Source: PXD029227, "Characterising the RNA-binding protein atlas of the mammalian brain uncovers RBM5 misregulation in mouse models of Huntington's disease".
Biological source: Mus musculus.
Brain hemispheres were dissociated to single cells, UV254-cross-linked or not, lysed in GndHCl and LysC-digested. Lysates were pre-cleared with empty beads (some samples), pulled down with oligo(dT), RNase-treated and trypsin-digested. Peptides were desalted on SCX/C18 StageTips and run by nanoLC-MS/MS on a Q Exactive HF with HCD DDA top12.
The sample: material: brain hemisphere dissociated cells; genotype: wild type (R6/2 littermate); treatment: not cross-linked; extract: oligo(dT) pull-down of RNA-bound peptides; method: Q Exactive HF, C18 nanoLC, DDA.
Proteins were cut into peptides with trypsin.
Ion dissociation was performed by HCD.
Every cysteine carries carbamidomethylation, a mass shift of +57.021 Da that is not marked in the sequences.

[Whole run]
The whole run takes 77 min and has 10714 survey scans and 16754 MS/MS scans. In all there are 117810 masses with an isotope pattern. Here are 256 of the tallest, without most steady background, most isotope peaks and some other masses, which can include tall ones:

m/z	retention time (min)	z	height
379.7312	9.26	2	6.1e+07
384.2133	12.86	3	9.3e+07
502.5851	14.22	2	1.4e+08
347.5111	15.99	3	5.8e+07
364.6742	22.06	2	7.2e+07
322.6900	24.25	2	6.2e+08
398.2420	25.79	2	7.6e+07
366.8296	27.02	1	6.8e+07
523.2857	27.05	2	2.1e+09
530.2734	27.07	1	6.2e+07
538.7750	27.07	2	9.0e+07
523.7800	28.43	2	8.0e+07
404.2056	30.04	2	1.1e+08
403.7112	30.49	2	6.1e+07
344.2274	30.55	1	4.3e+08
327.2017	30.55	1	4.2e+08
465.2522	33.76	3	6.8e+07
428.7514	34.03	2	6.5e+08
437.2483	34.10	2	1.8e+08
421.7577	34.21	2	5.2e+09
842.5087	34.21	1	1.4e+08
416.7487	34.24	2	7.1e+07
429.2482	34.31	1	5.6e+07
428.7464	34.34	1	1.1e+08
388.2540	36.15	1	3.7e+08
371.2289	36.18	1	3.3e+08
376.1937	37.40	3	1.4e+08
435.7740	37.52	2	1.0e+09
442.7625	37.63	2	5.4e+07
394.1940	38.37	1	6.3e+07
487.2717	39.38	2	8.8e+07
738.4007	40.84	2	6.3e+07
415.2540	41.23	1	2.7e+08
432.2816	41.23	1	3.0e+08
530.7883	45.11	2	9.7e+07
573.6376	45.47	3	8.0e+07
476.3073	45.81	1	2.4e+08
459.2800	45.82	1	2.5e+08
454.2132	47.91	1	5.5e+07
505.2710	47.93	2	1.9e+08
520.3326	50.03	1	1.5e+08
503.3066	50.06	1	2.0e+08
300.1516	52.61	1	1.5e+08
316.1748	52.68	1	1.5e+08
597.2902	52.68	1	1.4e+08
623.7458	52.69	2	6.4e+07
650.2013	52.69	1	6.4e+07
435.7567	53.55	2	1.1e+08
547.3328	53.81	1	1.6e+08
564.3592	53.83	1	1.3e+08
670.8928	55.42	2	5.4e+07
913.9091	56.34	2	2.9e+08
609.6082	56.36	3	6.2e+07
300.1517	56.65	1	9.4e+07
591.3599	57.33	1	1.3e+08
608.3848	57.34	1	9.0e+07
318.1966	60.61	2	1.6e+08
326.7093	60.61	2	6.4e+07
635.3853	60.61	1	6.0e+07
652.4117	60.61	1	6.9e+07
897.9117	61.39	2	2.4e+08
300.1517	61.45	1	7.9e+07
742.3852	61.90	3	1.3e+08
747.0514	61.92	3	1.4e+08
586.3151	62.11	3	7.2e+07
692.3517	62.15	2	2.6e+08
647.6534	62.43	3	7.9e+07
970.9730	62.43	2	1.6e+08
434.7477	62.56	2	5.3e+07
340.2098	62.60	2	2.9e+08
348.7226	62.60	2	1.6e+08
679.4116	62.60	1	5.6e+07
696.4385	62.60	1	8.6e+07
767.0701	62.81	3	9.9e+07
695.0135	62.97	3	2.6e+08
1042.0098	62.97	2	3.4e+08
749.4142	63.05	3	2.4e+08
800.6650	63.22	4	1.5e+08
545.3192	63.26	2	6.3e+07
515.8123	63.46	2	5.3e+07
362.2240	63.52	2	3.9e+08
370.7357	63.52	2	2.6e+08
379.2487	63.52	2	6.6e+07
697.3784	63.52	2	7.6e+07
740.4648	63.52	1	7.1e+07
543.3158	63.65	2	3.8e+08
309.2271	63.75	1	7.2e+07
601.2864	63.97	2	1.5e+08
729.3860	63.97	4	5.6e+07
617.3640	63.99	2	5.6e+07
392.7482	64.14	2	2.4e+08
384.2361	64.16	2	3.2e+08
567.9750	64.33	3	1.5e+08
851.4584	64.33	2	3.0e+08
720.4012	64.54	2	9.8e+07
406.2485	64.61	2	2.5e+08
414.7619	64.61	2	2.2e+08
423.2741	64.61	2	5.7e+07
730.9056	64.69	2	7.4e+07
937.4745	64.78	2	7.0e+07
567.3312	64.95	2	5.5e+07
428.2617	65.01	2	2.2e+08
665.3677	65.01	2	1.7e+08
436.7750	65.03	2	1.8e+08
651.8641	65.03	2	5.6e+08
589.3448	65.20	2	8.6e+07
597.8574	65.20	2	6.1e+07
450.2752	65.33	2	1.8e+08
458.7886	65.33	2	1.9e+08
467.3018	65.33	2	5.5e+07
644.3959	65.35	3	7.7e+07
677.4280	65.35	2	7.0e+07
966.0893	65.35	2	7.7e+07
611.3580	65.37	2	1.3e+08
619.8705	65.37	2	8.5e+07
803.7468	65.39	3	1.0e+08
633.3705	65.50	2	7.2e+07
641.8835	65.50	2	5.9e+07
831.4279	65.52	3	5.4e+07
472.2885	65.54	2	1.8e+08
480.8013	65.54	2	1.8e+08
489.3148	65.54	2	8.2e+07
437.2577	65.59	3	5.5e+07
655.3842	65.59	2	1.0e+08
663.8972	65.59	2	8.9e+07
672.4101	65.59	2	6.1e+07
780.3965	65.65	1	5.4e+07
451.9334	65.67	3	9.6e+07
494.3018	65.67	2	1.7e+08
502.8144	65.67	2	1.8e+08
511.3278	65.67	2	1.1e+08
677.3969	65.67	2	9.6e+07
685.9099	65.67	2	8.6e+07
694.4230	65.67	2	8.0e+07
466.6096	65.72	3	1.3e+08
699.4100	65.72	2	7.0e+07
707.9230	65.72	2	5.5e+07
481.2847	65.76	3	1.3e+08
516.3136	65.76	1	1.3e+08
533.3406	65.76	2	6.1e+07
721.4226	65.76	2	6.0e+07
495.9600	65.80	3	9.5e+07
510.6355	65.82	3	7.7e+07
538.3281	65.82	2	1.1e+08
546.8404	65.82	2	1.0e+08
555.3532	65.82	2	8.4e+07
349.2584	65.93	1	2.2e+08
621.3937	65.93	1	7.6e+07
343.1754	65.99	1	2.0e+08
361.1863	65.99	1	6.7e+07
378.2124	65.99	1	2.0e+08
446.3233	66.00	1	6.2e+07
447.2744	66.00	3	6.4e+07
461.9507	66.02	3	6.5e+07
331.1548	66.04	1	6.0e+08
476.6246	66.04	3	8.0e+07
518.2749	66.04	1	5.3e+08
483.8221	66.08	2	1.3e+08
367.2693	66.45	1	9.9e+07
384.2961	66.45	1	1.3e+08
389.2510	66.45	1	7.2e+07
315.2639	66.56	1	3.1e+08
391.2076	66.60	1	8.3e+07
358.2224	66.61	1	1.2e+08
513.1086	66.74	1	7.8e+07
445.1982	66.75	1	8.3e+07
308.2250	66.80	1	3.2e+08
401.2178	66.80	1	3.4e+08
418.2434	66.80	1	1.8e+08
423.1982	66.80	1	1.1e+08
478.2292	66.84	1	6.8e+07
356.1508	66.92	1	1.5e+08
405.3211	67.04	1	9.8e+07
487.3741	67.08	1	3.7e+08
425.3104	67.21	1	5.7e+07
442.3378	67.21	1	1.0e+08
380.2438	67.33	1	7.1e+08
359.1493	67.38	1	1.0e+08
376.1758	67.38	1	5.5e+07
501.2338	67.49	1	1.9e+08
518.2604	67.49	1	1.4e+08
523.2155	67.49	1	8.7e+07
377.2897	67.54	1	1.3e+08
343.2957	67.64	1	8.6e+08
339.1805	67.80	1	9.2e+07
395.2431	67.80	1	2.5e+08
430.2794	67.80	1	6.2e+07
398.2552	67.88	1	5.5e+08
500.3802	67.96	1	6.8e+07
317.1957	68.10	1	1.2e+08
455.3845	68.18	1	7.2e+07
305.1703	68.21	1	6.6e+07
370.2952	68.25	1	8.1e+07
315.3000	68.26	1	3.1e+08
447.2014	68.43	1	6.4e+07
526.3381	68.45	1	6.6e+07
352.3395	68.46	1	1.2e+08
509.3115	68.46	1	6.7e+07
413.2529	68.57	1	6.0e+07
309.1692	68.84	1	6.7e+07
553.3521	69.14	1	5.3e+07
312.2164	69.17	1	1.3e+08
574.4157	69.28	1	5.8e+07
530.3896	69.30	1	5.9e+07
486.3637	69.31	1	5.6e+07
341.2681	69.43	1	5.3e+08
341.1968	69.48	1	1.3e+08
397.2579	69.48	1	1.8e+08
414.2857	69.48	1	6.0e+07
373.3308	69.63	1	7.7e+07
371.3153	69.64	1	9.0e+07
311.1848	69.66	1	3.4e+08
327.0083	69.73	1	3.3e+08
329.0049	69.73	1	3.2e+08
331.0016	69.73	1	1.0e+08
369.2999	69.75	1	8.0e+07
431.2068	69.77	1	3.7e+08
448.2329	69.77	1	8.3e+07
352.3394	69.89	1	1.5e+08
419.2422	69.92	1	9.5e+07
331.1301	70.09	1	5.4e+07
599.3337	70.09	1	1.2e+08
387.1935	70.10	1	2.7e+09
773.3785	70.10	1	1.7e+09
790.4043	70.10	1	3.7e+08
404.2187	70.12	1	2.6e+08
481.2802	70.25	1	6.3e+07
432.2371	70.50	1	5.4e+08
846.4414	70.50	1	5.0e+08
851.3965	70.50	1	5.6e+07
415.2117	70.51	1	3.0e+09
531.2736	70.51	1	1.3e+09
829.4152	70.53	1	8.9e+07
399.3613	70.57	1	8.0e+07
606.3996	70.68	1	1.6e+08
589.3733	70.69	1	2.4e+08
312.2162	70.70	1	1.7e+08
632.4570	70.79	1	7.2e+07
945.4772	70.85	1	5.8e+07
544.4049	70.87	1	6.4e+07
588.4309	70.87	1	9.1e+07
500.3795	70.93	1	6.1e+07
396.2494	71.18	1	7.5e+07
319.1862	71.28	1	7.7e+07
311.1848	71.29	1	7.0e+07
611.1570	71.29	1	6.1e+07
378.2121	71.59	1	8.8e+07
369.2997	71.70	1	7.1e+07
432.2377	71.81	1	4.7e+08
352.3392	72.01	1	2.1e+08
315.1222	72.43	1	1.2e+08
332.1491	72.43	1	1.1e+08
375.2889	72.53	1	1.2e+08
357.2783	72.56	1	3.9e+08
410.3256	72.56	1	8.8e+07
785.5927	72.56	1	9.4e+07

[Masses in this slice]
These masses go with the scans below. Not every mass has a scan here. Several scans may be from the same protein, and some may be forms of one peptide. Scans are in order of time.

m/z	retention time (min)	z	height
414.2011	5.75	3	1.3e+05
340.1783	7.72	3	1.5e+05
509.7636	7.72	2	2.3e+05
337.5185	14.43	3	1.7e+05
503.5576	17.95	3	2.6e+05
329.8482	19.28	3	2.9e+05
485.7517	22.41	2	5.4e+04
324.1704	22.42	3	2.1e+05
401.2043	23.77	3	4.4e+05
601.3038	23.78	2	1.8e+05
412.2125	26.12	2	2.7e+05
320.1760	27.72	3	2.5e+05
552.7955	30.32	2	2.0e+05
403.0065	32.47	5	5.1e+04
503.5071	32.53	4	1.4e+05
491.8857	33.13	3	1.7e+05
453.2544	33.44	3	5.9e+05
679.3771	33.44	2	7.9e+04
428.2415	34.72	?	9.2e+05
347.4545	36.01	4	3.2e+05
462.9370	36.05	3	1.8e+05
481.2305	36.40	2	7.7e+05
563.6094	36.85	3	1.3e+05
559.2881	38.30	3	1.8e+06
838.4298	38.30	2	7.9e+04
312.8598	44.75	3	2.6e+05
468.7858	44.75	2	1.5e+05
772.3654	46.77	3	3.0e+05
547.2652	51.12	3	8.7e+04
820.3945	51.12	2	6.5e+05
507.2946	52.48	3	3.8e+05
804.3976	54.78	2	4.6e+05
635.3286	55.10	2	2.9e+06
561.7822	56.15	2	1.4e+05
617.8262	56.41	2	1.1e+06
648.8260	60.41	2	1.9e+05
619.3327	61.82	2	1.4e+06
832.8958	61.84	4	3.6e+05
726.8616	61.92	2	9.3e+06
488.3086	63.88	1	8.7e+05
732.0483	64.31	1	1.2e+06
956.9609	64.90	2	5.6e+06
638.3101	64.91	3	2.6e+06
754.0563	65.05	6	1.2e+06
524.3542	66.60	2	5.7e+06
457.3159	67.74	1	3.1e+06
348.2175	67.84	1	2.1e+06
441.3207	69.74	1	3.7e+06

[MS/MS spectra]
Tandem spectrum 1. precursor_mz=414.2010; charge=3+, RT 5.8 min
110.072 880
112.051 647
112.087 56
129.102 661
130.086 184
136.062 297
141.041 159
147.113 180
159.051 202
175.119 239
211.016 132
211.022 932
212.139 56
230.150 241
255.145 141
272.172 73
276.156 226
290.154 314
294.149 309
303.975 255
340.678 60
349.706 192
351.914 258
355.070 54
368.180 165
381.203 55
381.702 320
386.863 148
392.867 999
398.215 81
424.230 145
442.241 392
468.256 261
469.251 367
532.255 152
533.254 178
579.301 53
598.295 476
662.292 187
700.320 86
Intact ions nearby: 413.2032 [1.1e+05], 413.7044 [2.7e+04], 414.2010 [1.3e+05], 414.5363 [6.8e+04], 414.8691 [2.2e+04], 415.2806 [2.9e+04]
Leading candidate: RSPTHEM[Oxidation]NPR
How sure: 99%
Source protein: Opalin (Opalin, Q7M750)
What each peak is:
110.072  immonium H
112.087  immonium R-NH3
175.119  y1
255.145  y2-NH3
272.172  y2
290.154  b5++
392.867  parent-CH4SO+++
424.230  b4-H2O
442.241  b4
469.251  y4-CH4SO
533.254  y4
579.301  b5
598.295  y5-CH4SO
662.292  y5

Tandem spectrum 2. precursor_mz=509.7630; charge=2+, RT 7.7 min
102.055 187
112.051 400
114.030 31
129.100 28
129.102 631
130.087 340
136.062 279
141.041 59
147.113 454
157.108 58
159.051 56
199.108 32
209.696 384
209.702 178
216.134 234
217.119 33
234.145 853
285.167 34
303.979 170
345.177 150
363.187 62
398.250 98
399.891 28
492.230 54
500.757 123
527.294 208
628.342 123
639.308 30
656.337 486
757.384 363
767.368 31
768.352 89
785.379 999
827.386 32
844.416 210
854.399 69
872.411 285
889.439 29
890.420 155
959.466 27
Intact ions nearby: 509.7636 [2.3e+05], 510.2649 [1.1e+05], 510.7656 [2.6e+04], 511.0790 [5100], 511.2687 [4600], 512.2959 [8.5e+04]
Leading candidate: RQLEEESK
How sure: 99%
Source protein: Myosin-4 (Myh4, Q5SX39) (or a close relative)
What each peak is:
102.055  immonium E
129.102  y1-H2O
130.087  y1-NH3
147.113  y1
216.134  y2-H2O
217.119  y2-NH3
234.145  y2
285.167  b2
345.177  y3-H2O
363.187  y3
398.250  b3
492.230  y4
500.757  parent-H2O++
527.294  b4
628.342  a5
639.308  b5-NH3
656.337  b5
757.384  a6
767.368  b6-H2O
768.352  b6-NH3
785.379  b6
844.416  a7
854.399  b7-H2O
872.411  b7

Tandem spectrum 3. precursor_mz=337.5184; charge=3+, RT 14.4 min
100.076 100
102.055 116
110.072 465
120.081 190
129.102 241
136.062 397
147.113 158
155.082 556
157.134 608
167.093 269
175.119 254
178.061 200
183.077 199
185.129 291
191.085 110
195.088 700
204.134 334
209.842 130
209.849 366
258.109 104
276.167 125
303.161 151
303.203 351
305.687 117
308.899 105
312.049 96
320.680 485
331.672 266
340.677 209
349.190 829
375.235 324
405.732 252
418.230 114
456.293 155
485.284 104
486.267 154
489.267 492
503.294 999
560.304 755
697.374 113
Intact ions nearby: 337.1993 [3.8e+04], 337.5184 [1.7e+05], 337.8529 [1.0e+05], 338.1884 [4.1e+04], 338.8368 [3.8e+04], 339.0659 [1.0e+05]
Leading candidate: EALGHQVTR
How sure: 99%
Source protein: Probable arginine--tRNA ligase, mitochondrial (Rars2, Q3U186)
What each peak is:
102.055  a1
110.072  immonium H
175.119  y1
183.077  b2-H2O
276.167  y2
320.680  y5++
340.677  y6-NH3++
349.190  y6++
375.235  y3
405.732  y7++
485.284  y4-H2O
486.267  y4-NH3
503.294  y4
697.374  y6
Probable second peptide in the scan: LAADVGK (2+, m/z 337.20): y1 147.113, b2 185.129, y2 204.134, y3 303.203, y4 418.230, y5 489.267, y6 560.304

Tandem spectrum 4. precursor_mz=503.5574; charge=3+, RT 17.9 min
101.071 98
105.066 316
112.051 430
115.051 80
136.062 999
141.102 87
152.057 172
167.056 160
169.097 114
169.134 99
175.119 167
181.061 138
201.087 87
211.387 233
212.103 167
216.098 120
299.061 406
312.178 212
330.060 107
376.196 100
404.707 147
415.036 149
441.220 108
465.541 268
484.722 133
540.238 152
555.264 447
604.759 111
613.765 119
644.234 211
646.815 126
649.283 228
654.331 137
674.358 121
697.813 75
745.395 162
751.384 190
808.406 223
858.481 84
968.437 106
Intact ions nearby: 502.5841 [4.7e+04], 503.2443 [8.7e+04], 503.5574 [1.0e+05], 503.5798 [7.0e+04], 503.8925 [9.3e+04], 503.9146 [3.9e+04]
Leading candidate: GGPAEECGPVNEHR
How sure: 99%
Source protein: Metabotropic glutamate receptor 2 (Grm2, Q14BI2)
What each peak is:
115.051  b2
175.119  y1
212.103  b3
312.178  y2
376.196  y6++
404.707  y7++
441.220  y3
465.541  y12+++
484.722  y8++
540.238  y9-H2O++
555.264  y4
604.759  y10-H2O++
613.765  y10++
644.234  int PAEECG
649.283  y11++
654.331  y5
697.813  y12++
751.384  y6
808.406  y7
968.437  y8

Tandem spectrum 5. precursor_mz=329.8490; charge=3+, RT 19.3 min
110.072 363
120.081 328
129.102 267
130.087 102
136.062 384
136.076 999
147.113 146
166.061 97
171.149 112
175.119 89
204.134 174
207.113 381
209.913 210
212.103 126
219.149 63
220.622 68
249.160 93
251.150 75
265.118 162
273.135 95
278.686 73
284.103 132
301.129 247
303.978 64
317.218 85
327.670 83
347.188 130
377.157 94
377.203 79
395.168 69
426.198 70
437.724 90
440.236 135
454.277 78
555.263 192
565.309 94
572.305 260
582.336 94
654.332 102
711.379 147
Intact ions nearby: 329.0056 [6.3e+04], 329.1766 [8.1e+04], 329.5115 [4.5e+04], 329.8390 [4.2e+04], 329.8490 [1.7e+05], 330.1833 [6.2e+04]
Leading candidate: LYEQHLGK
How sure: 99%
Source protein: Myosin-4 (Myh4, Q5SX39) (or a close relative)
What each peak is:
110.072  immonium H
129.102  y1-H2O
130.087  y1-NH3
136.076  immonium Y
147.113  y1
204.134  y2
249.160  a2
317.218  y3
347.188  y6-H2O++
377.157  int EQH-H2O
395.168  int EQH
437.724  y7++
454.277  y4
565.309  y5-NH3
582.336  y5
711.379  y6

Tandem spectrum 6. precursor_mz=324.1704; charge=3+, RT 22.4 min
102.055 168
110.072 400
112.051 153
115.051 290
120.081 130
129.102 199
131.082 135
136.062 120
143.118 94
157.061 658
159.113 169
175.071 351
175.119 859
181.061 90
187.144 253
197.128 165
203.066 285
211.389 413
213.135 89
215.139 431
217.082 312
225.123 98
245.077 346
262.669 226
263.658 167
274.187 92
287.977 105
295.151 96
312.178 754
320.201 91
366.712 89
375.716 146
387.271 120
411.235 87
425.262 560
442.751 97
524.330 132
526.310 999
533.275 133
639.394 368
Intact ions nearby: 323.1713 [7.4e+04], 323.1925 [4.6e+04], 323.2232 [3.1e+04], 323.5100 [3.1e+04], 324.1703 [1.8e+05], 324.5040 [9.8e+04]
Leading candidate: SDELTIHR
How sure: 99%
Source protein: Jouberin (Ahi1, Q8K3E5)
What each peak is:
102.055  immonium E
110.072  immonium H
175.071  a2
175.119  y1
187.144  int LT-CO
197.128  int LT-H2O
203.066  b2
213.135  y3++
215.139  int LT
217.082  int DE-CO
245.077  int DE
263.658  y4++
295.151  y2-NH3
312.178  y2
320.201  y5++
375.716  y6-H2O++
425.262  y3
526.310  y4
639.394  y5

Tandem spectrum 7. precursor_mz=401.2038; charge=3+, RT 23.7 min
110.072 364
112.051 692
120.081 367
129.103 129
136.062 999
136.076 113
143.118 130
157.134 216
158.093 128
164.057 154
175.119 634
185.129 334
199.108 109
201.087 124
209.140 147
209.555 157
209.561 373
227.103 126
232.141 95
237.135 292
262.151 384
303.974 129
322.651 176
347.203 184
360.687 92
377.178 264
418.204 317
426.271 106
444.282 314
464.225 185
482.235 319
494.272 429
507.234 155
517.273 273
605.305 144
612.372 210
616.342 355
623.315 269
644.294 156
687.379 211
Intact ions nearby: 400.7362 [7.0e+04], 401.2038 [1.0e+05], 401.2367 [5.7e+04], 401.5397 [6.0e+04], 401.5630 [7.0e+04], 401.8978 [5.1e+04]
Leading candidate: HVSSAPEFATR
How sure: 99%
Source protein: Mitochondrial nicotinamide adenine dinucleotide transporter SLC25A51 (Slc25a51, Q5HZI9)
What each peak is:
110.072  immonium H
120.081  immonium F
158.093  y1-NH3
175.119  y1
209.140  a2
237.135  b2
347.203  y3
360.687  y6++
464.225  b5-H2O
482.235  b5
494.272  y4
605.305  y5-H2O
623.315  y5

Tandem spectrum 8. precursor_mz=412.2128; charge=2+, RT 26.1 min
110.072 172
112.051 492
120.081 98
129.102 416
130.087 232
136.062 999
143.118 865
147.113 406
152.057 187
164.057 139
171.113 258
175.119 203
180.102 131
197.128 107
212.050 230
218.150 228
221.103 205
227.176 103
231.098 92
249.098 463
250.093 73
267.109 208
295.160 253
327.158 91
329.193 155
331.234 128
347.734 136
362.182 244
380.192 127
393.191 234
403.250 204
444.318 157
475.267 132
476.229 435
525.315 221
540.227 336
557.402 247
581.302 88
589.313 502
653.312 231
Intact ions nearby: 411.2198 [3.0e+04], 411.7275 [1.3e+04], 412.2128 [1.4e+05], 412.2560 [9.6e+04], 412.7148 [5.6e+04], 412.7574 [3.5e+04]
Leading candidate: GLLM[Oxidation]AM[Oxidation]R
How sure: 99%
Source protein: Metabotropic glutamate receptor 5 (Grm5, Q3UVX5)
What each peak is:
143.118  a2
171.113  b2
175.119  y1
295.160  y5-CH4SO++
327.158  y5++
329.193  y3-CH4SO
393.191  y3
476.229  y4-CH4SO
540.227  y4
589.313  y5-CH4SO
653.312  y5

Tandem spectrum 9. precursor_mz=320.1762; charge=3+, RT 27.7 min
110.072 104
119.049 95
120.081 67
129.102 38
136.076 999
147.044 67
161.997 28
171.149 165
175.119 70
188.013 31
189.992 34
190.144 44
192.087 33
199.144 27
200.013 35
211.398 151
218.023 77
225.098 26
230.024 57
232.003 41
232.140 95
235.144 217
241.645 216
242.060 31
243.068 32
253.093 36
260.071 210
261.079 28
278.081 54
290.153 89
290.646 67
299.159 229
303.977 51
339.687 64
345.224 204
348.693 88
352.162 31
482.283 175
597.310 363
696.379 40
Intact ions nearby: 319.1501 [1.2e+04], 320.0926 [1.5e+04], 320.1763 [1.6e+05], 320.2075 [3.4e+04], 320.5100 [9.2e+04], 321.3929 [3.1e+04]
Leading candidate: YVVN[Deamidated]HLGR
How sure: 99%
Source protein: NADH dehydrogenase [ubiquinone] 1 alpha subcomplex subunit 9, mitochondrial (Ndufa9, Q9DC69)
What each peak is:
110.072  immonium H
136.076  immonium Y
171.149  int VV-CO
175.119  y1
199.144  int VV
225.098  int N[Deamidated]H-CO
232.140  y2
235.144  a2
241.645  y4++
253.093  int N[Deamidated]H
290.646  y5-NH3++
299.159  y5++
345.224  y3
348.693  y6++
352.162  int VN[Deamidated]H
482.283  y4
597.310  y5
696.379  y6

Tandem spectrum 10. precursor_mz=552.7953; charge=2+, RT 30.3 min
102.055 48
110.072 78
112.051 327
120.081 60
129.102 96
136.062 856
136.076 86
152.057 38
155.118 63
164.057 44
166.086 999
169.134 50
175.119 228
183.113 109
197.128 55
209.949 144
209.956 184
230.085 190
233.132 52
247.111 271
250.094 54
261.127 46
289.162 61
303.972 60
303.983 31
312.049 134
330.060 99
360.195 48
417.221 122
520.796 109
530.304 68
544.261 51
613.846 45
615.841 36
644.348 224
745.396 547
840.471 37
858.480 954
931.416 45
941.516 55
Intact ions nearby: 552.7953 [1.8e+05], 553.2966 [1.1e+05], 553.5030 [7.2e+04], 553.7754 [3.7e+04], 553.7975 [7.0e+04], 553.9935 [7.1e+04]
Leading candidate: VM[Oxidation]LTNIQNR
How sure: 99%
Source protein: Tetratricopeptide repeat protein 7B (Ttc7b, E9Q6P5)
What each peak is:
175.119  y1
183.113  b2-CH4SO
247.111  b2
289.162  y2
360.195  b3
417.221  y3
520.796  parent-CH4SO++
530.304  y4
644.348  y5
745.396  y6
840.471  y7-H2O
858.480  y7
941.516  y8-CH4SO

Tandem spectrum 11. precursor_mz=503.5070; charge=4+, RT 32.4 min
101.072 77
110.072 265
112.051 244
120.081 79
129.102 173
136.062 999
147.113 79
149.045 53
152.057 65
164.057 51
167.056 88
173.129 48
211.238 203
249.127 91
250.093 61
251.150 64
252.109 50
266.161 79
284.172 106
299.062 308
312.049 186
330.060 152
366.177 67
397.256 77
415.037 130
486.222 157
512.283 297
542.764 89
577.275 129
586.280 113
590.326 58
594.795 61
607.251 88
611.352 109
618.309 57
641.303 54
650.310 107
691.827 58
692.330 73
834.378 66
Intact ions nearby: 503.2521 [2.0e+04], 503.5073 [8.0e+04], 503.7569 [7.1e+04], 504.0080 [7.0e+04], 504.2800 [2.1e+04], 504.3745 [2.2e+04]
Leading candidate: RM[Oxidation]ESSINHISQTVDIHK
How sure: 99%
Source protein: Abl interactor 1 (Abi1, Q8CBW3) (or a close relative)
What each peak is:
101.072  immonium Q
110.072  immonium H
129.102  y1-H2O
147.113  y1
266.161  y2-H2O
284.172  y2
366.177  int DIH
397.256  y3
486.222  b8++
512.283  y4
542.764  b9++
577.275  b10-H2O++
586.280  b10++
607.251  b5
611.352  y5
641.303  b11-H2O++
650.310  b11++
691.827  b12-H2O++
692.330  b12-H2O++ isotope
834.378  b7

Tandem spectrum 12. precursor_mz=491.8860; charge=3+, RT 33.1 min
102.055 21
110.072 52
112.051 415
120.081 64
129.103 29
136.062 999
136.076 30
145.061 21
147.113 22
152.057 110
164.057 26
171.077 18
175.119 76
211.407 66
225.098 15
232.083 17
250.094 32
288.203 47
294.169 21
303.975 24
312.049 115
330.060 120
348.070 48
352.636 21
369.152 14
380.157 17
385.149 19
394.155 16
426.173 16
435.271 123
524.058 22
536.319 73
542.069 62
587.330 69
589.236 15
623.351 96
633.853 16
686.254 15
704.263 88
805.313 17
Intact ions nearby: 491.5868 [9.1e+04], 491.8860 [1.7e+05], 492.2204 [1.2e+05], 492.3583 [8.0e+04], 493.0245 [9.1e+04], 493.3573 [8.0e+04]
Leading candidate: SGSHGYDM[Oxidation]STFIR
How sure: 99%
Source protein: Clathrin coat assembly protein AP180 (Snap91, Q61548)
What each peak is:
110.072  immonium H
120.081  immonium F
136.076  immonium Y
145.061  b2
175.119  y1
288.203  y2
352.636  b7++
369.152  b4
426.173  b5
435.271  y3
536.319  y4
589.236  b6
623.351  y5
686.254  b7-H2O
704.263  b7

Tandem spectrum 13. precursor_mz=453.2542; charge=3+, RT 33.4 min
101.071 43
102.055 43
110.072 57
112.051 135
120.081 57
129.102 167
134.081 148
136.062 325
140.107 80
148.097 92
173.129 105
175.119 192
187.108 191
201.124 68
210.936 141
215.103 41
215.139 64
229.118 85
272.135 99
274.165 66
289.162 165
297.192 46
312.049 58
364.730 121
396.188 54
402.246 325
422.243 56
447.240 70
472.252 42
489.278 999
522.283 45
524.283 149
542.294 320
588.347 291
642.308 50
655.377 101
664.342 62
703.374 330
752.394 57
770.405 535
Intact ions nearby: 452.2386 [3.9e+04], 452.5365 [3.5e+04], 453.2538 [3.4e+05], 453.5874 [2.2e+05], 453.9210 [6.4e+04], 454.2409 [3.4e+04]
Leading candidate: KPASGTLDVSLNR
How sure: 99%
Source protein: COP9 signalosome complex subunit 8 (Cops8, Q8VBV7)
What each peak is:
173.129  int SL-CO
175.119  y1
187.108  int VS
201.124  int SL
215.103  int DV
215.139  int TL
229.118  int LD
272.135  y2-NH3
289.162  y2
297.192  b3
402.246  y3
472.252  y4-NH3
489.278  y4
522.283  y10-H2O++
524.283  b6-H2O
542.294  b6
588.347  y5
655.377  b7
703.374  y6
752.394  b8-H2O
770.405  b8

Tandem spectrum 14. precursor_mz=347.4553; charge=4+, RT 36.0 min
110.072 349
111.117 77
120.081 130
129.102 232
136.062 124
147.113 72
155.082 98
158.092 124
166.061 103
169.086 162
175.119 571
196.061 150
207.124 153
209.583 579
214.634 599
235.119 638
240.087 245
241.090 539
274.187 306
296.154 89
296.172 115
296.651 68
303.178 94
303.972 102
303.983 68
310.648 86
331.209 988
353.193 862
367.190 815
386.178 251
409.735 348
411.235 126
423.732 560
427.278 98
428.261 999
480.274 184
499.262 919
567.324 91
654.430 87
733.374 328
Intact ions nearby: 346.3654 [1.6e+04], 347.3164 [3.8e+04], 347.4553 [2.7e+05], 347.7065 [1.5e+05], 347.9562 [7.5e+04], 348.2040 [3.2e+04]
Leading candidate: INRDPHLLPGVR
How sure: 99%
Source protein: Metabotropic glutamate receptor 2 (Grm2, Q14BI2)
What each peak is:
110.072  immonium H
155.082  int PG
158.092  y1-NH3
175.119  y1
207.124  int PH-CO
214.634  y4++
235.119  int PH
274.187  y2
331.209  y3
367.190  b6++
386.178  int NRD
411.235  y4-NH3
423.732  b7++
428.261  y4
480.274  b8++
499.262  b4
654.430  y6
733.374  b6

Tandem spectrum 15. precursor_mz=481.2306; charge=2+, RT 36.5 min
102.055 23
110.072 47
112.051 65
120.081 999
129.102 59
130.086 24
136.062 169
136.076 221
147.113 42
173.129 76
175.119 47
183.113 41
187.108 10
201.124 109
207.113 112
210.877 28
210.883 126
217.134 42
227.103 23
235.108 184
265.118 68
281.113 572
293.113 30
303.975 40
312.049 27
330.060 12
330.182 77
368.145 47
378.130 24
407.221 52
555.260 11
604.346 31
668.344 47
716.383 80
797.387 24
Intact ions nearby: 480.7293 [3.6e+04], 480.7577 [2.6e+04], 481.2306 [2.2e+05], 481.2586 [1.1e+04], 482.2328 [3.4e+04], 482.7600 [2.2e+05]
Leading candidate: YEIM[Oxidation]NFK isolated at M+1
How sure: 80%
Other contenders: something unlisted 20%
Source protein: Metabotropic glutamate receptor 5 (Grm5, Q3UVX5), if the peptide is right
What each peak is:
102.055  immonium E
120.081  immonium F
129.102  y1-H2O
130.086  y1-NH3
136.076  immonium Y
147.113  y1
265.118  a2
293.113  b2
555.260  y4
604.346  y5-CH4SO
668.344  y5
797.387  y6

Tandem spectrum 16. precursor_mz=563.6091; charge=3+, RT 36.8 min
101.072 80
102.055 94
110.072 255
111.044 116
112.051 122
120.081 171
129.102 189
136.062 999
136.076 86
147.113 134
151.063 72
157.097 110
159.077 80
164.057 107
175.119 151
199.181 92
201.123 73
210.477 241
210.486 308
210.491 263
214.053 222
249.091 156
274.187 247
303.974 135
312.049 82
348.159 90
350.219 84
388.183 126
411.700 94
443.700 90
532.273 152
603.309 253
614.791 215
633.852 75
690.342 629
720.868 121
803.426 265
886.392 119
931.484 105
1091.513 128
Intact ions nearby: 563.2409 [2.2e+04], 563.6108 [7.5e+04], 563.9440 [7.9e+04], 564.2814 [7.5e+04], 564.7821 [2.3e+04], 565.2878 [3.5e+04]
Leading candidate: TM[Oxidation]VLHCQLSAEEVR
How sure: 99%
Source protein: Phospholipid transfer protein C2CD2L (C2cd2l, Q80X80)
What each peak is:
101.072  immonium Q
102.055  immonium E
110.072  immonium H
159.077  int SA
175.119  y1
201.123  int LS
249.091  b2
274.187  y2
348.159  b3
350.219  int VLH
443.700  b7++
532.273  y4
603.309  y5
614.791  y10++
690.342  y6
720.868  y12++
803.426  y7
886.392  b7
931.484  y8
1091.513  y9

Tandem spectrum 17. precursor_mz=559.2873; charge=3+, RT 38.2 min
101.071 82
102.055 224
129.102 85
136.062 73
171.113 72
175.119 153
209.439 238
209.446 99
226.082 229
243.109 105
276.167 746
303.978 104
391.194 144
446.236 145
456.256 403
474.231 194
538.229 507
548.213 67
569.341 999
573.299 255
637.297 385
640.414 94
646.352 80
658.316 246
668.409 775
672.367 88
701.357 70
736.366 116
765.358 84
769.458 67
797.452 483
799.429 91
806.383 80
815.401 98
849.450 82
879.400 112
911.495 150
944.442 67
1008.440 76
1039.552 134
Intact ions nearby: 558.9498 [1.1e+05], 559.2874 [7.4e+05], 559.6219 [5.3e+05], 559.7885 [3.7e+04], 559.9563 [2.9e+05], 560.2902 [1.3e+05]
Leading candidate: IRADIVENQVM[Oxidation]DTR
How sure: 99%
Source protein: Glutathione S-transferase Mu 1 (Gstm1, P10649)
What each peak is:
101.071  immonium Q
102.055  immonium E
175.119  y1
243.109  int NQ
276.167  y2
391.194  y3
456.256  b4
474.231  y4-CH4SO
538.229  y4
569.341  b5
573.299  y5-CH4SO
637.297  y5
640.414  a6
668.409  b6
701.357  y6-CH4SO
765.358  y6
769.458  a7
797.452  b7
815.401  y7-CH4SO
879.400  y7
911.495  b8
944.442  y8-CH4SO
1008.440  y8
1039.552  b9

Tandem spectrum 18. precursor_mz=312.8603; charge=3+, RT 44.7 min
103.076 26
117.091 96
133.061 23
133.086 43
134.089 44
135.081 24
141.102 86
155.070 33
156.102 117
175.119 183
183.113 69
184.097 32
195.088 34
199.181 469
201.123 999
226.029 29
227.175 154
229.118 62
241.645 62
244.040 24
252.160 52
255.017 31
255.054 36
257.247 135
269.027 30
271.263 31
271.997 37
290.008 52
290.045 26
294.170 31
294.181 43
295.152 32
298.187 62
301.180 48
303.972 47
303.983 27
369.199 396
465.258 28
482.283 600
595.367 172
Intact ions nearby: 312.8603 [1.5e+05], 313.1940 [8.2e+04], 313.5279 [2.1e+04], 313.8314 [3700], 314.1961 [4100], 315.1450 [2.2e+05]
Leading candidate: DILLIGHR
How sure: 99%
Source protein: Cytoplasmic phosphatidylinositol transfer protein 1 (Pitpnc1, Q8K4R4)
What each peak is:
175.119  y1
195.088  int GH
199.181  int IL-CO
201.123  a2
227.175  int IL
229.118  b2
241.645  y4++
294.170  y2-H2O
295.152  y2-NH3
298.187  y5++
369.199  y3
465.258  y4-NH3
482.283  y4
595.367  y5

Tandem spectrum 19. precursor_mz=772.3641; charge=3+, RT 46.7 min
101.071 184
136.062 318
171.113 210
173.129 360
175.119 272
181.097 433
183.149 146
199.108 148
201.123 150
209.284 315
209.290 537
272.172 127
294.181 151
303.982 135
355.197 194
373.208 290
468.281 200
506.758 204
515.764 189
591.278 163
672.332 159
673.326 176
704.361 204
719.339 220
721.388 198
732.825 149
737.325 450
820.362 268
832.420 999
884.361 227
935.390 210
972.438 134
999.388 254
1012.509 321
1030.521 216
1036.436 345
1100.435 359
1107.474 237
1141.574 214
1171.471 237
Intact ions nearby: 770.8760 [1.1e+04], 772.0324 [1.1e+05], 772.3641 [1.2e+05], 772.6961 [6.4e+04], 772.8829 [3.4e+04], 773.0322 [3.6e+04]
Leading candidate: no confident match

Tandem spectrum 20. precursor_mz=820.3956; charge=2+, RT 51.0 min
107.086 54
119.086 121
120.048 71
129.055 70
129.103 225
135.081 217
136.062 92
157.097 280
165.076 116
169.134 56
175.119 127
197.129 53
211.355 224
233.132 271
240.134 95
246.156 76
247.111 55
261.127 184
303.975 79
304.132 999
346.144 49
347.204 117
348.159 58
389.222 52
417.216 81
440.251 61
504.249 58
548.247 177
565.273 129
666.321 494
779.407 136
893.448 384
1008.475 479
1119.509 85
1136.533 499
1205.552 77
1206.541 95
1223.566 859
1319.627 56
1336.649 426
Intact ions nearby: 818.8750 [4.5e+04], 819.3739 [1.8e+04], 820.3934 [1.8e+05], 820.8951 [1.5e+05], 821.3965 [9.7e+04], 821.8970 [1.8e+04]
Leading candidate: GVM[Oxidation]LSQDNITW[Dioxidation]TAR
How sure: 90%
Source protein: Long-chain-fatty-acid--CoA ligase ACSBG1 (Acsbg1, Q99PU5)
What each peak is:
129.103  a2
157.097  b2
175.119  y1
233.132  int M[Oxidation]L-CO
240.134  b3-CH4SO
246.156  y2
247.111  int VM[Oxidation]
261.127  int M[Oxidation]L
304.132  b3
347.204  y3
348.159  int M[Oxidation]LS
389.222  a4
417.216  b4
440.251  b5-CH4SO
504.249  b5
548.247  y4-NH3
565.273  y4
666.321  y5
779.407  y6
893.448  y7
1008.475  y8
1119.509  y9-NH3
1136.533  y9
1205.552  y10-H2O
1206.541  y10-NH3
1223.566  y10
1319.627  y11-NH3
1336.649  y11

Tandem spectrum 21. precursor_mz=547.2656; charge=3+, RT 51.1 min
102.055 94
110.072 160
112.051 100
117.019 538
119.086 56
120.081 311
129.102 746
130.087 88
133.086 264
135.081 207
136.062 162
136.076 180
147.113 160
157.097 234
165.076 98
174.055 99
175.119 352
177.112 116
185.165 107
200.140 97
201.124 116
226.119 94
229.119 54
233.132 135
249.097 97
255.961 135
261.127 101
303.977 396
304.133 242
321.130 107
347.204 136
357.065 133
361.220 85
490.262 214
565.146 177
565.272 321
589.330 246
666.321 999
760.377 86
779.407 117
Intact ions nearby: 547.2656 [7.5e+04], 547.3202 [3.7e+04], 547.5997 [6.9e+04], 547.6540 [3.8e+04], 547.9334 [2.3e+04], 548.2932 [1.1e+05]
Same neutral mass as scan 20, in a different charge state and at about the same time. Shared peaks include scan 20's b2, b3, y1, y3, y4, y5 and y6.
Leading candidate: GVM[Oxidation]LSQDNITW[Dioxidation]TAR
How sure: 90%
Source protein: Long-chain-fatty-acid--CoA ligase ACSBG1 (Acsbg1, Q99PU5)
What each peak is:
129.102  a2
157.097  b2
175.119  y1
304.133  b3
347.204  y3
565.272  y4
666.321  y5
779.407  y6

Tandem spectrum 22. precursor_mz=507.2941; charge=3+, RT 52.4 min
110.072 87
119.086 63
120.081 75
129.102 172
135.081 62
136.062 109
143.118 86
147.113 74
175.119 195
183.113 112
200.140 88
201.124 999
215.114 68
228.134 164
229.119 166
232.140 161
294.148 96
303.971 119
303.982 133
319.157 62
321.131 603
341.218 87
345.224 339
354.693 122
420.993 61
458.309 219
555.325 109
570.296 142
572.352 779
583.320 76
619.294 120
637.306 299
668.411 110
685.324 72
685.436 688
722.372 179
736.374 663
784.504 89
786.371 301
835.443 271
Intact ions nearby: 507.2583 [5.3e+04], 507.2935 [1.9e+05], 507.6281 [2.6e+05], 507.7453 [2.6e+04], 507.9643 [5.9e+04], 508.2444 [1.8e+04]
Leading candidate: AVQHSNVVINLIGR
How sure: 99%
Source protein: NADH dehydrogenase [ubiquinone] 1 alpha subcomplex subunit 9, mitochondrial (Ndufa9, Q9DC69)
What each peak is:
110.072  immonium H
143.118  a2
175.119  y1
200.140  int VQ-CO
215.114  y2-NH3
228.134  int VQ
232.140  y2
319.157  b6++
341.218  int INL
345.224  y3
458.309  y4
555.325  y5-NH3
572.352  y5
619.294  b6-H2O
637.306  b6
668.411  y6-NH3
685.436  y6
736.374  b7
784.504  y7
835.443  b8

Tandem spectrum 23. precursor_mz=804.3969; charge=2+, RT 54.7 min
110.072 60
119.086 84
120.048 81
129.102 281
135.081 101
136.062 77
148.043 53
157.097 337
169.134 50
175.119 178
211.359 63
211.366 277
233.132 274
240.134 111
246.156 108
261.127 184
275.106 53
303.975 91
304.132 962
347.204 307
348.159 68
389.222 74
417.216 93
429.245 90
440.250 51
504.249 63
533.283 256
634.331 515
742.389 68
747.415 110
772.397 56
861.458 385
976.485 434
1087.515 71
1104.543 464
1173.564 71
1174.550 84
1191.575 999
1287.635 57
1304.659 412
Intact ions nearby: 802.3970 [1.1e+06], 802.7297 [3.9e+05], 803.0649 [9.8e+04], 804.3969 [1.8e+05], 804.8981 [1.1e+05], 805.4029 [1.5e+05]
Compared with scan 21, the neutral mass is about 32.00 Da lighter. Recurring here: that scan's b2, b3, y1 and y3. Moved by the same mass: that scan's y4 to 533.283, y5 to 634.331, y6 to 747.415.
Leading candidate: GVM[Oxidation]LSQDNITWTAR
How sure: 99%
Source protein: Long-chain-fatty-acid--CoA ligase ACSBG1 (Acsbg1, Q99PU5)
What each peak is:
129.102  a2
157.097  b2
175.119  y1
233.132  int M[Oxidation]L-CO
240.134  b3-CH4SO
246.156  y2
261.127  int M[Oxidation]L
304.132  b3
347.204  y3
348.159  int M[Oxidation]LS
389.222  a4
417.216  b4
440.250  b5-CH4SO
504.249  b5
533.283  y4
634.331  y5
747.415  y6
772.397  parent-CH4SO++
861.458  y7
976.485  y8
1087.515  y9-NH3
1104.543  y9
1173.564  y10-H2O
1174.550  y10-NH3
1191.575  y10
1287.635  y11-NH3
1304.659  y11

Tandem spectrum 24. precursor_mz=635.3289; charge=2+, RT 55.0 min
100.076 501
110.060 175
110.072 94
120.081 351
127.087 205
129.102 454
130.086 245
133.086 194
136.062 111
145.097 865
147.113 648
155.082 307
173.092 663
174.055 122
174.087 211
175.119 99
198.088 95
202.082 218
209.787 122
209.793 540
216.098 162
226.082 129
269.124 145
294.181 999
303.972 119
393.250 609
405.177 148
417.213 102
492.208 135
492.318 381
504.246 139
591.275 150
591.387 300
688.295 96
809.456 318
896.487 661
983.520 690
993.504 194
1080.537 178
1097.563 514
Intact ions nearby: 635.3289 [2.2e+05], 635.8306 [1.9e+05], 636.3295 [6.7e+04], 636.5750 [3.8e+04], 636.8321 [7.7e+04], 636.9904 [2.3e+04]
Leading candidate: ATNSSW[Dioxidation]VVVFK
How sure: 90%
Source protein: Clathrin coat assembly protein AP180 (Snap91, Q61548)
What each peak is:
120.081  immonium F
129.102  y1-H2O
130.086  y1-NH3
145.097  a2
147.113  y1
155.082  b2-H2O
173.092  b2
174.087  int NS-CO
198.088  int TN-H2O
202.082  int NS
216.098  int TN
269.124  b3-H2O
294.181  y2
393.250  y3
405.177  int SW[Dioxidation]V
417.213  int W[Dioxidation]VV
492.208  int SSW[Dioxidation]V
492.318  y4
504.246  int SW[Dioxidation]VV
591.387  y5
809.456  y6
896.487  y7
983.520  y8
1080.537  y9-NH3
1097.563  y9

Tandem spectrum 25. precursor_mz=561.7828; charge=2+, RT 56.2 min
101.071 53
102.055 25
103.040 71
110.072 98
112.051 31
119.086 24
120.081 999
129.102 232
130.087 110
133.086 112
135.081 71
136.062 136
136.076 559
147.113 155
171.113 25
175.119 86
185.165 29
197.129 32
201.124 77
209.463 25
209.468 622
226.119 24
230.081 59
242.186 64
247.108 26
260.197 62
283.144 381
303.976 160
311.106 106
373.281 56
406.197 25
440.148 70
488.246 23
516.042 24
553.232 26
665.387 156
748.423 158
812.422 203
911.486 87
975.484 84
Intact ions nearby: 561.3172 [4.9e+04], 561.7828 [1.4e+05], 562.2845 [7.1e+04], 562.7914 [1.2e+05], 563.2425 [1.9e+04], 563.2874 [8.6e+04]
Leading candidate: FYM[Oxidation]YEILK
How sure: 95%
Source protein: Casein kinase II subunit alpha (Csnk2a1, Q60737) (or a close relative)
What each peak is:
102.055  immonium E
120.081  immonium F
129.102  y1-H2O
130.087  y1-NH3
136.076  immonium Y
147.113  y1
242.186  y2-H2O
260.197  y2
283.144  a2
311.106  int YM[Oxidation]
373.281  y3
406.197  int YEI
440.148  int M[Oxidation]YE
488.246  y7++
553.232  int M[Oxidation]YEI
665.387  y5
748.423  y6-CH4SO
812.422  y6
911.486  y7-CH4SO
975.484  y7

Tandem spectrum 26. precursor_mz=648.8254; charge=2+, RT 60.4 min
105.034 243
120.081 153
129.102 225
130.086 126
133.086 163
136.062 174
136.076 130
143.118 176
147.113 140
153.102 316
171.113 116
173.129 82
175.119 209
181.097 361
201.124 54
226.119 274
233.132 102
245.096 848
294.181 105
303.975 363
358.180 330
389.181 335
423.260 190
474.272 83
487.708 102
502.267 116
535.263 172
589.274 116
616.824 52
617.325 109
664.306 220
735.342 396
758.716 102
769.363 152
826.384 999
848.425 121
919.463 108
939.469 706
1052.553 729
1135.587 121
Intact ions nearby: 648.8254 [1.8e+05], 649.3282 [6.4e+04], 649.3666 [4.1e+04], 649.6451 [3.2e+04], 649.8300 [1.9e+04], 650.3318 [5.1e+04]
Leading candidate: PM[Oxidation]ILGYW[Dioxidation]NVR
How sure: 80%
Other contenders: P[Oxidation]MILGYW[Dioxidation]NVR 10%; something unlisted 10%
Source protein: Glutathione S-transferase Mu 1 (Gstm1, P10649)
What each peak is for the leading candidate:
136.076  immonium Y
143.118  int LG-CO
171.113  int LG
175.119  y1
181.097  b2-CH4SO
245.096  b2
294.181  b3-CH4SO
358.180  b3
589.274  y4-NH3
616.824  parent-CH4SO++
769.363  y5
826.384  y6
939.469  y7
1052.553  y8
1135.587  y9-CH4SO

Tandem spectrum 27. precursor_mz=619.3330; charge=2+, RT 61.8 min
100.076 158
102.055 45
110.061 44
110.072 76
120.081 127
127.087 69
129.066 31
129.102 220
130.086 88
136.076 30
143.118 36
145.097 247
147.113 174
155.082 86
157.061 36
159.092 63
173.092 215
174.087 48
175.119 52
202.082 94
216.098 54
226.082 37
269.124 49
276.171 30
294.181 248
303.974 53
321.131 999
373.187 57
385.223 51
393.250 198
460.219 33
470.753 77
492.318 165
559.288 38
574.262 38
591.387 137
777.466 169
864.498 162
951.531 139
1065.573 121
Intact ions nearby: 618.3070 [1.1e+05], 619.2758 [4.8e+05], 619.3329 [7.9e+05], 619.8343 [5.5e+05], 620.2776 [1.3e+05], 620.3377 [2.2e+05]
Against scan 24, the neutral mass is about 31.99 Da lighter. Shared peaks include that scan's b2, y1, y2, y3, y4 and y5. Moved by the same mass: scan 24's y6 to 777.466, y7 to 864.498, y8 to 951.531, y9 to 1065.573.
Leading candidate: ATNSSWVVVFK
How sure: 99%
Source protein: Clathrin coat assembly protein AP180 (Snap91, Q61548)
What each peak is:
120.081  immonium F
129.102  y1-H2O
130.086  y1-NH3
145.097  a2
147.113  y1
155.082  b2-H2O
159.092  immonium W
173.092  b2
174.087  int NS-CO
202.082  int NS
216.098  int TN
269.124  b3-H2O
276.171  y2-H2O
294.181  y2
373.187  int SWV
385.223  int WVV
393.250  y3
460.219  int SSWV
492.318  y4
591.387  y5
777.466  y6
864.498  y7
951.531  y8
1065.573  y9

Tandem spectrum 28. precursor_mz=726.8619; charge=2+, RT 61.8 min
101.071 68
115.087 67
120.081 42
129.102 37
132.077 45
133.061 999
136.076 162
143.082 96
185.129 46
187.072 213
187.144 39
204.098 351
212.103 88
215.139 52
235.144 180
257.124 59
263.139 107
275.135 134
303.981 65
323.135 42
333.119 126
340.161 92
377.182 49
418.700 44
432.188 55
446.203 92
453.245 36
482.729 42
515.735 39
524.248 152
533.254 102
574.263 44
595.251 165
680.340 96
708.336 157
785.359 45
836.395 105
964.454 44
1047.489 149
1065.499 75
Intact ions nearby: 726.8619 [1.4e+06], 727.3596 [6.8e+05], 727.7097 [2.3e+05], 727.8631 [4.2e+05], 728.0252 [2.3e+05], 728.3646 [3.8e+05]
Leading candidate: YVNW[Dioxidation]IQQTIAAN
How sure: 90%
Source protein: Trypsin (P00761, Sus scrofa), a common contaminant
What each peak is:
101.071  immonium Q
115.087  int AA-CO
133.061  y1
136.076  immonium Y
143.082  int AA
185.129  int IA
187.072  y2-NH3
187.144  int TI-CO
204.098  y2
215.139  int TI
235.144  a2
257.124  y3-H2O
263.139  b2
275.135  y3
333.119  int NW[Dioxidation]
377.182  b3
432.188  int VNW[Dioxidation]
446.203  int NW[Dioxidation]I
574.263  int NW[Dioxidation]IQ
595.251  b4
680.340  a5
708.336  b5
836.395  b6
964.454  b7
1047.489  b8-H2O
1065.499  b8

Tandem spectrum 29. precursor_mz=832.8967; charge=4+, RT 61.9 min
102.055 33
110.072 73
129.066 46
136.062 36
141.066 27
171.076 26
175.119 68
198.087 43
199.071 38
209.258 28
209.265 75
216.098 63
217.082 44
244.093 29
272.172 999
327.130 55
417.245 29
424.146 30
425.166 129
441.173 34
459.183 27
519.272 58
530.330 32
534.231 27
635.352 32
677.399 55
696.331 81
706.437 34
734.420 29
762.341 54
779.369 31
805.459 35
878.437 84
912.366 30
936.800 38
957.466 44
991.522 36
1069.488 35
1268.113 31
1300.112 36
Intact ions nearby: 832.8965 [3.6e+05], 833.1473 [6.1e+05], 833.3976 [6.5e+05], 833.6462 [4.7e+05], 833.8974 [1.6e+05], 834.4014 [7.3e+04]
Leading candidate: AGSENPSISLHVIGLNGPTHDLEM[Oxidation]M[Oxidation]PPDDPR
How sure: 60%
Other contenders: something unlisted 40%
Source protein: A-type potassium channel modulatory protein DPP6 (Dpp6, Q9Z218), if the peptide is right
What each peak is:
102.055  immonium E
110.072  immonium H
129.066  b2
175.119  y1
198.087  b3-H2O
199.071  int SE-H2O
216.098  b3
217.082  int SE
244.093  int EN
272.172  y2
327.130  b4-H2O
425.166  int PPDD
441.173  b5-H2O
459.183  b5
635.352  int PSISLH
696.331  y6
779.369  y7-CH4SO
957.466  y26+++

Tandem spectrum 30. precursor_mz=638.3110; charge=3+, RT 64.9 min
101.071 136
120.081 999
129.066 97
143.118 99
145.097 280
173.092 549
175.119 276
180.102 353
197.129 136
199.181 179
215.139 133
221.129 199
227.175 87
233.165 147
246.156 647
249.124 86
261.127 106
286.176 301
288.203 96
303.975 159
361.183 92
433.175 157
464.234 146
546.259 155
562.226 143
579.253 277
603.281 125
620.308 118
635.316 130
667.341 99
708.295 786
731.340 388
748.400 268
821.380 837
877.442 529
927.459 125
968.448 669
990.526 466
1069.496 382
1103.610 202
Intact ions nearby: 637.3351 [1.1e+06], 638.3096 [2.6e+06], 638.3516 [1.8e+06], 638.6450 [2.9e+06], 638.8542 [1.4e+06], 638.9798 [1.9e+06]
Leading candidate: LM[Oxidation]GDLGQLTFLEW[Dioxidation]DAR
How sure: 90%
Source protein: NADH dehydrogenase [ubiquinone] 1 alpha subcomplex subunit 9, mitochondrial (Ndufa9, Q9DC69)
What each peak is:
101.071  immonium Q
120.081  immonium F
175.119  y1
197.129  b2-CH4SO
215.139  int LT
221.129  int TF-CO
246.156  y2
249.124  int TF
261.127  b2
361.183  y3
433.175  b4
546.259  b5
562.226  y4-NH3
579.253  y4
603.281  b6
667.341  b7-CH4SO
708.295  y5
731.340  b7
821.380  y6
927.459  b9-H2O
968.448  y7
1069.496  y8

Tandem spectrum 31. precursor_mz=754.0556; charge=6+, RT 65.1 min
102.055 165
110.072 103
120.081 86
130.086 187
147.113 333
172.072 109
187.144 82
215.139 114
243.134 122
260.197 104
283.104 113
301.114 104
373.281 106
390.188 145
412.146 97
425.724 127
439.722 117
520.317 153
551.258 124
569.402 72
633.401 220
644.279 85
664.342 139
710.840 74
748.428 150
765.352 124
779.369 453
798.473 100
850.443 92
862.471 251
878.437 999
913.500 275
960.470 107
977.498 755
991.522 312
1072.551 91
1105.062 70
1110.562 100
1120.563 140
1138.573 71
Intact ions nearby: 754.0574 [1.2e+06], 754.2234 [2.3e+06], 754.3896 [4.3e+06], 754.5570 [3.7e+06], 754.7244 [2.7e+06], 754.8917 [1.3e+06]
Leading candidate: unidentified

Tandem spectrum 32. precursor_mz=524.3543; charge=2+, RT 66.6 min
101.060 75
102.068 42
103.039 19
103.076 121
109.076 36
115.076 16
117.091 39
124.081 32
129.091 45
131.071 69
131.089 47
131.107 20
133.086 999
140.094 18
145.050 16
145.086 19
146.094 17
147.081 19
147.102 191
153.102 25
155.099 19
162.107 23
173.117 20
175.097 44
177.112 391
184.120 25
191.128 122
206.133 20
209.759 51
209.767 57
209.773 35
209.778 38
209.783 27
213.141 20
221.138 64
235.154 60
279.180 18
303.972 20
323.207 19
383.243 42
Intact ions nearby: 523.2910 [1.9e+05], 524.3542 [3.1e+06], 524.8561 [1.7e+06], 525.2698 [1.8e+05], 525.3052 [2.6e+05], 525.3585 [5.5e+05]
Leading candidate: unidentified

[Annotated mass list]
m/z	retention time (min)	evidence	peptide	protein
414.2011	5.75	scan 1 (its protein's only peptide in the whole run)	RSPTHEM[Oxidation]NPR	Opalin (rests on one peptide)
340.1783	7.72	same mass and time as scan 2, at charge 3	RQLEEESK	Myh4 (or a close relative)
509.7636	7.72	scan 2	RQLEEESK	Myh4 (or a close relative)
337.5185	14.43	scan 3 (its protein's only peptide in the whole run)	EALGHQVTR	Rars2 (rests on one peptide)
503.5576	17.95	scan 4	GGPAEECGPVNEHR	Grm2
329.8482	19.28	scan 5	LYEQHLGK	Myh4 (or a close relative)
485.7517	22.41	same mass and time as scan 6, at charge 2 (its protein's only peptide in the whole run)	SDELTIHR	Ahi1 (rests on one peptide)
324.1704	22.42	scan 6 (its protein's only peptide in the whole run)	SDELTIHR	Ahi1 (rests on one peptide)
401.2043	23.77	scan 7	HVSSAPEFATR	Slc25a51
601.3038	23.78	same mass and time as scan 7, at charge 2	HVSSAPEFATR	Slc25a51
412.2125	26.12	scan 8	GLLM[Oxidation]AM[Oxidation]R	Grm5
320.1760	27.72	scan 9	YVVN[Deamidated]HLGR	Ndufa9
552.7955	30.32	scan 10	VM[Oxidation]LTNIQNR	Ttc7b
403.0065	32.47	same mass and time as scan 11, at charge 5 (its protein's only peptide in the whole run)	RM[Oxidation]ESSINHISQTVDIHK	Abi1 (or a close relative) (rests on one peptide)
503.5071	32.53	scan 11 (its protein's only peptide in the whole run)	RM[Oxidation]ESSINHISQTVDIHK	Abi1 (or a close relative) (rests on one peptide)
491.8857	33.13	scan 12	SGSHGYDM[Oxidation]STFIR	Snap91
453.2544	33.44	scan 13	KPASGTLDVSLNR	Cops8
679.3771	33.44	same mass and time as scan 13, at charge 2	KPASGTLDVSLNR	Cops8
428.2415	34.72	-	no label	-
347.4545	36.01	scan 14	INRDPHLLPGVR	Grm2
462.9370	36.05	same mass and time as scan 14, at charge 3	INRDPHLLPGVR	Grm2
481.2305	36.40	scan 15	YEIM[Oxidation]NFK isolated at M+1 (uncertain)	Grm5, if the peptide is right
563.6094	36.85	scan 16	TM[Oxidation]VLHCQLSAEEVR	C2cd2l
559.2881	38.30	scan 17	IRADIVENQVM[Oxidation]DTR	Gstm1
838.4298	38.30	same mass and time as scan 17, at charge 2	IRADIVENQVM[Oxidation]DTR	Gstm1
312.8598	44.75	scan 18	DILLIGHR	Pitpnc1
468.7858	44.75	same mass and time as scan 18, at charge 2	DILLIGHR	Pitpnc1
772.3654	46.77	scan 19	no label	-
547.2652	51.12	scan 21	GVM[Oxidation]LSQDNITW[Dioxidation]TAR	Acsbg1
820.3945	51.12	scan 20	GVM[Oxidation]LSQDNITW[Dioxidation]TAR	Acsbg1
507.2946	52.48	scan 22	AVQHSNVVINLIGR	Ndufa9
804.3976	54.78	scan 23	GVM[Oxidation]LSQDNITWTAR	Acsbg1
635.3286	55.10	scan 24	ATNSSW[Dioxidation]VVVFK	Snap91
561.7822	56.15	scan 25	FYM[Oxidation]YEILK	Csnk2a1 (or a close relative)
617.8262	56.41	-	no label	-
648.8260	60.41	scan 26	PM[Oxidation]ILGYW[Dioxidation]NVR (site uncertain)	Gstm1
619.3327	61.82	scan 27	ATNSSWVVVFK	Snap91
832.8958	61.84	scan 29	AGSENPSISLHVIGLNGPTHDLEM[Oxidation]M[Oxidation]PPDDPR (uncertain)	Dpp6, if the peptide is right
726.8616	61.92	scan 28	YVNW[Dioxidation]IQQTIAAN	Trypsin (P00761) of Sus scrofa, a contaminant
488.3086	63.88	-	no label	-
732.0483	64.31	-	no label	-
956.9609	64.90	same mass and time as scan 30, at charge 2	LM[Oxidation]GDLGQLTFLEW[Dioxidation]DAR	Ndufa9
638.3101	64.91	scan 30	LM[Oxidation]GDLGQLTFLEW[Dioxidation]DAR	Ndufa9
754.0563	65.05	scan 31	no label	-
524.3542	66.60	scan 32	no label	-
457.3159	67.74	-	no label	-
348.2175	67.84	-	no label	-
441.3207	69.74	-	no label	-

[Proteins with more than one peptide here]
- Scans 2 and 5: 2 peptides of Myosin-4 (Myh4, Q5SX39). These scans cover residues 555-562 and 1321-1328 of its 1939 residues. Each could also come from a close relative.
- Scans 4 and 14: 2 peptides of Metabotropic glutamate receptor 2 (Grm2, Q14BI2). These scans cover residues 44-57 and 72-83 of its 872 residues.
- Scans 9, 22 and 30: 3 peptides of NADH dehydrogenase [ubiquinone] 1 alpha subcomplex subunit 9, mitochondrial (Ndufa9, Q9DC69). These scans cover residues 68-75, 96-111 and 119-132 of its 377 residues.
- Scans 12, 24 and 27: 2 peptides of Clathrin coat assembly protein AP180 (Snap91, Q61548). These scans cover residues 67-77 and 113-125 of its 901 residues.
- Scans 17 and 26: 2 peptides of Glutathione S-transferase Mu 1 (Gstm1, P10649). These scans cover residues 2-11 and 95-108 of its 218 residues.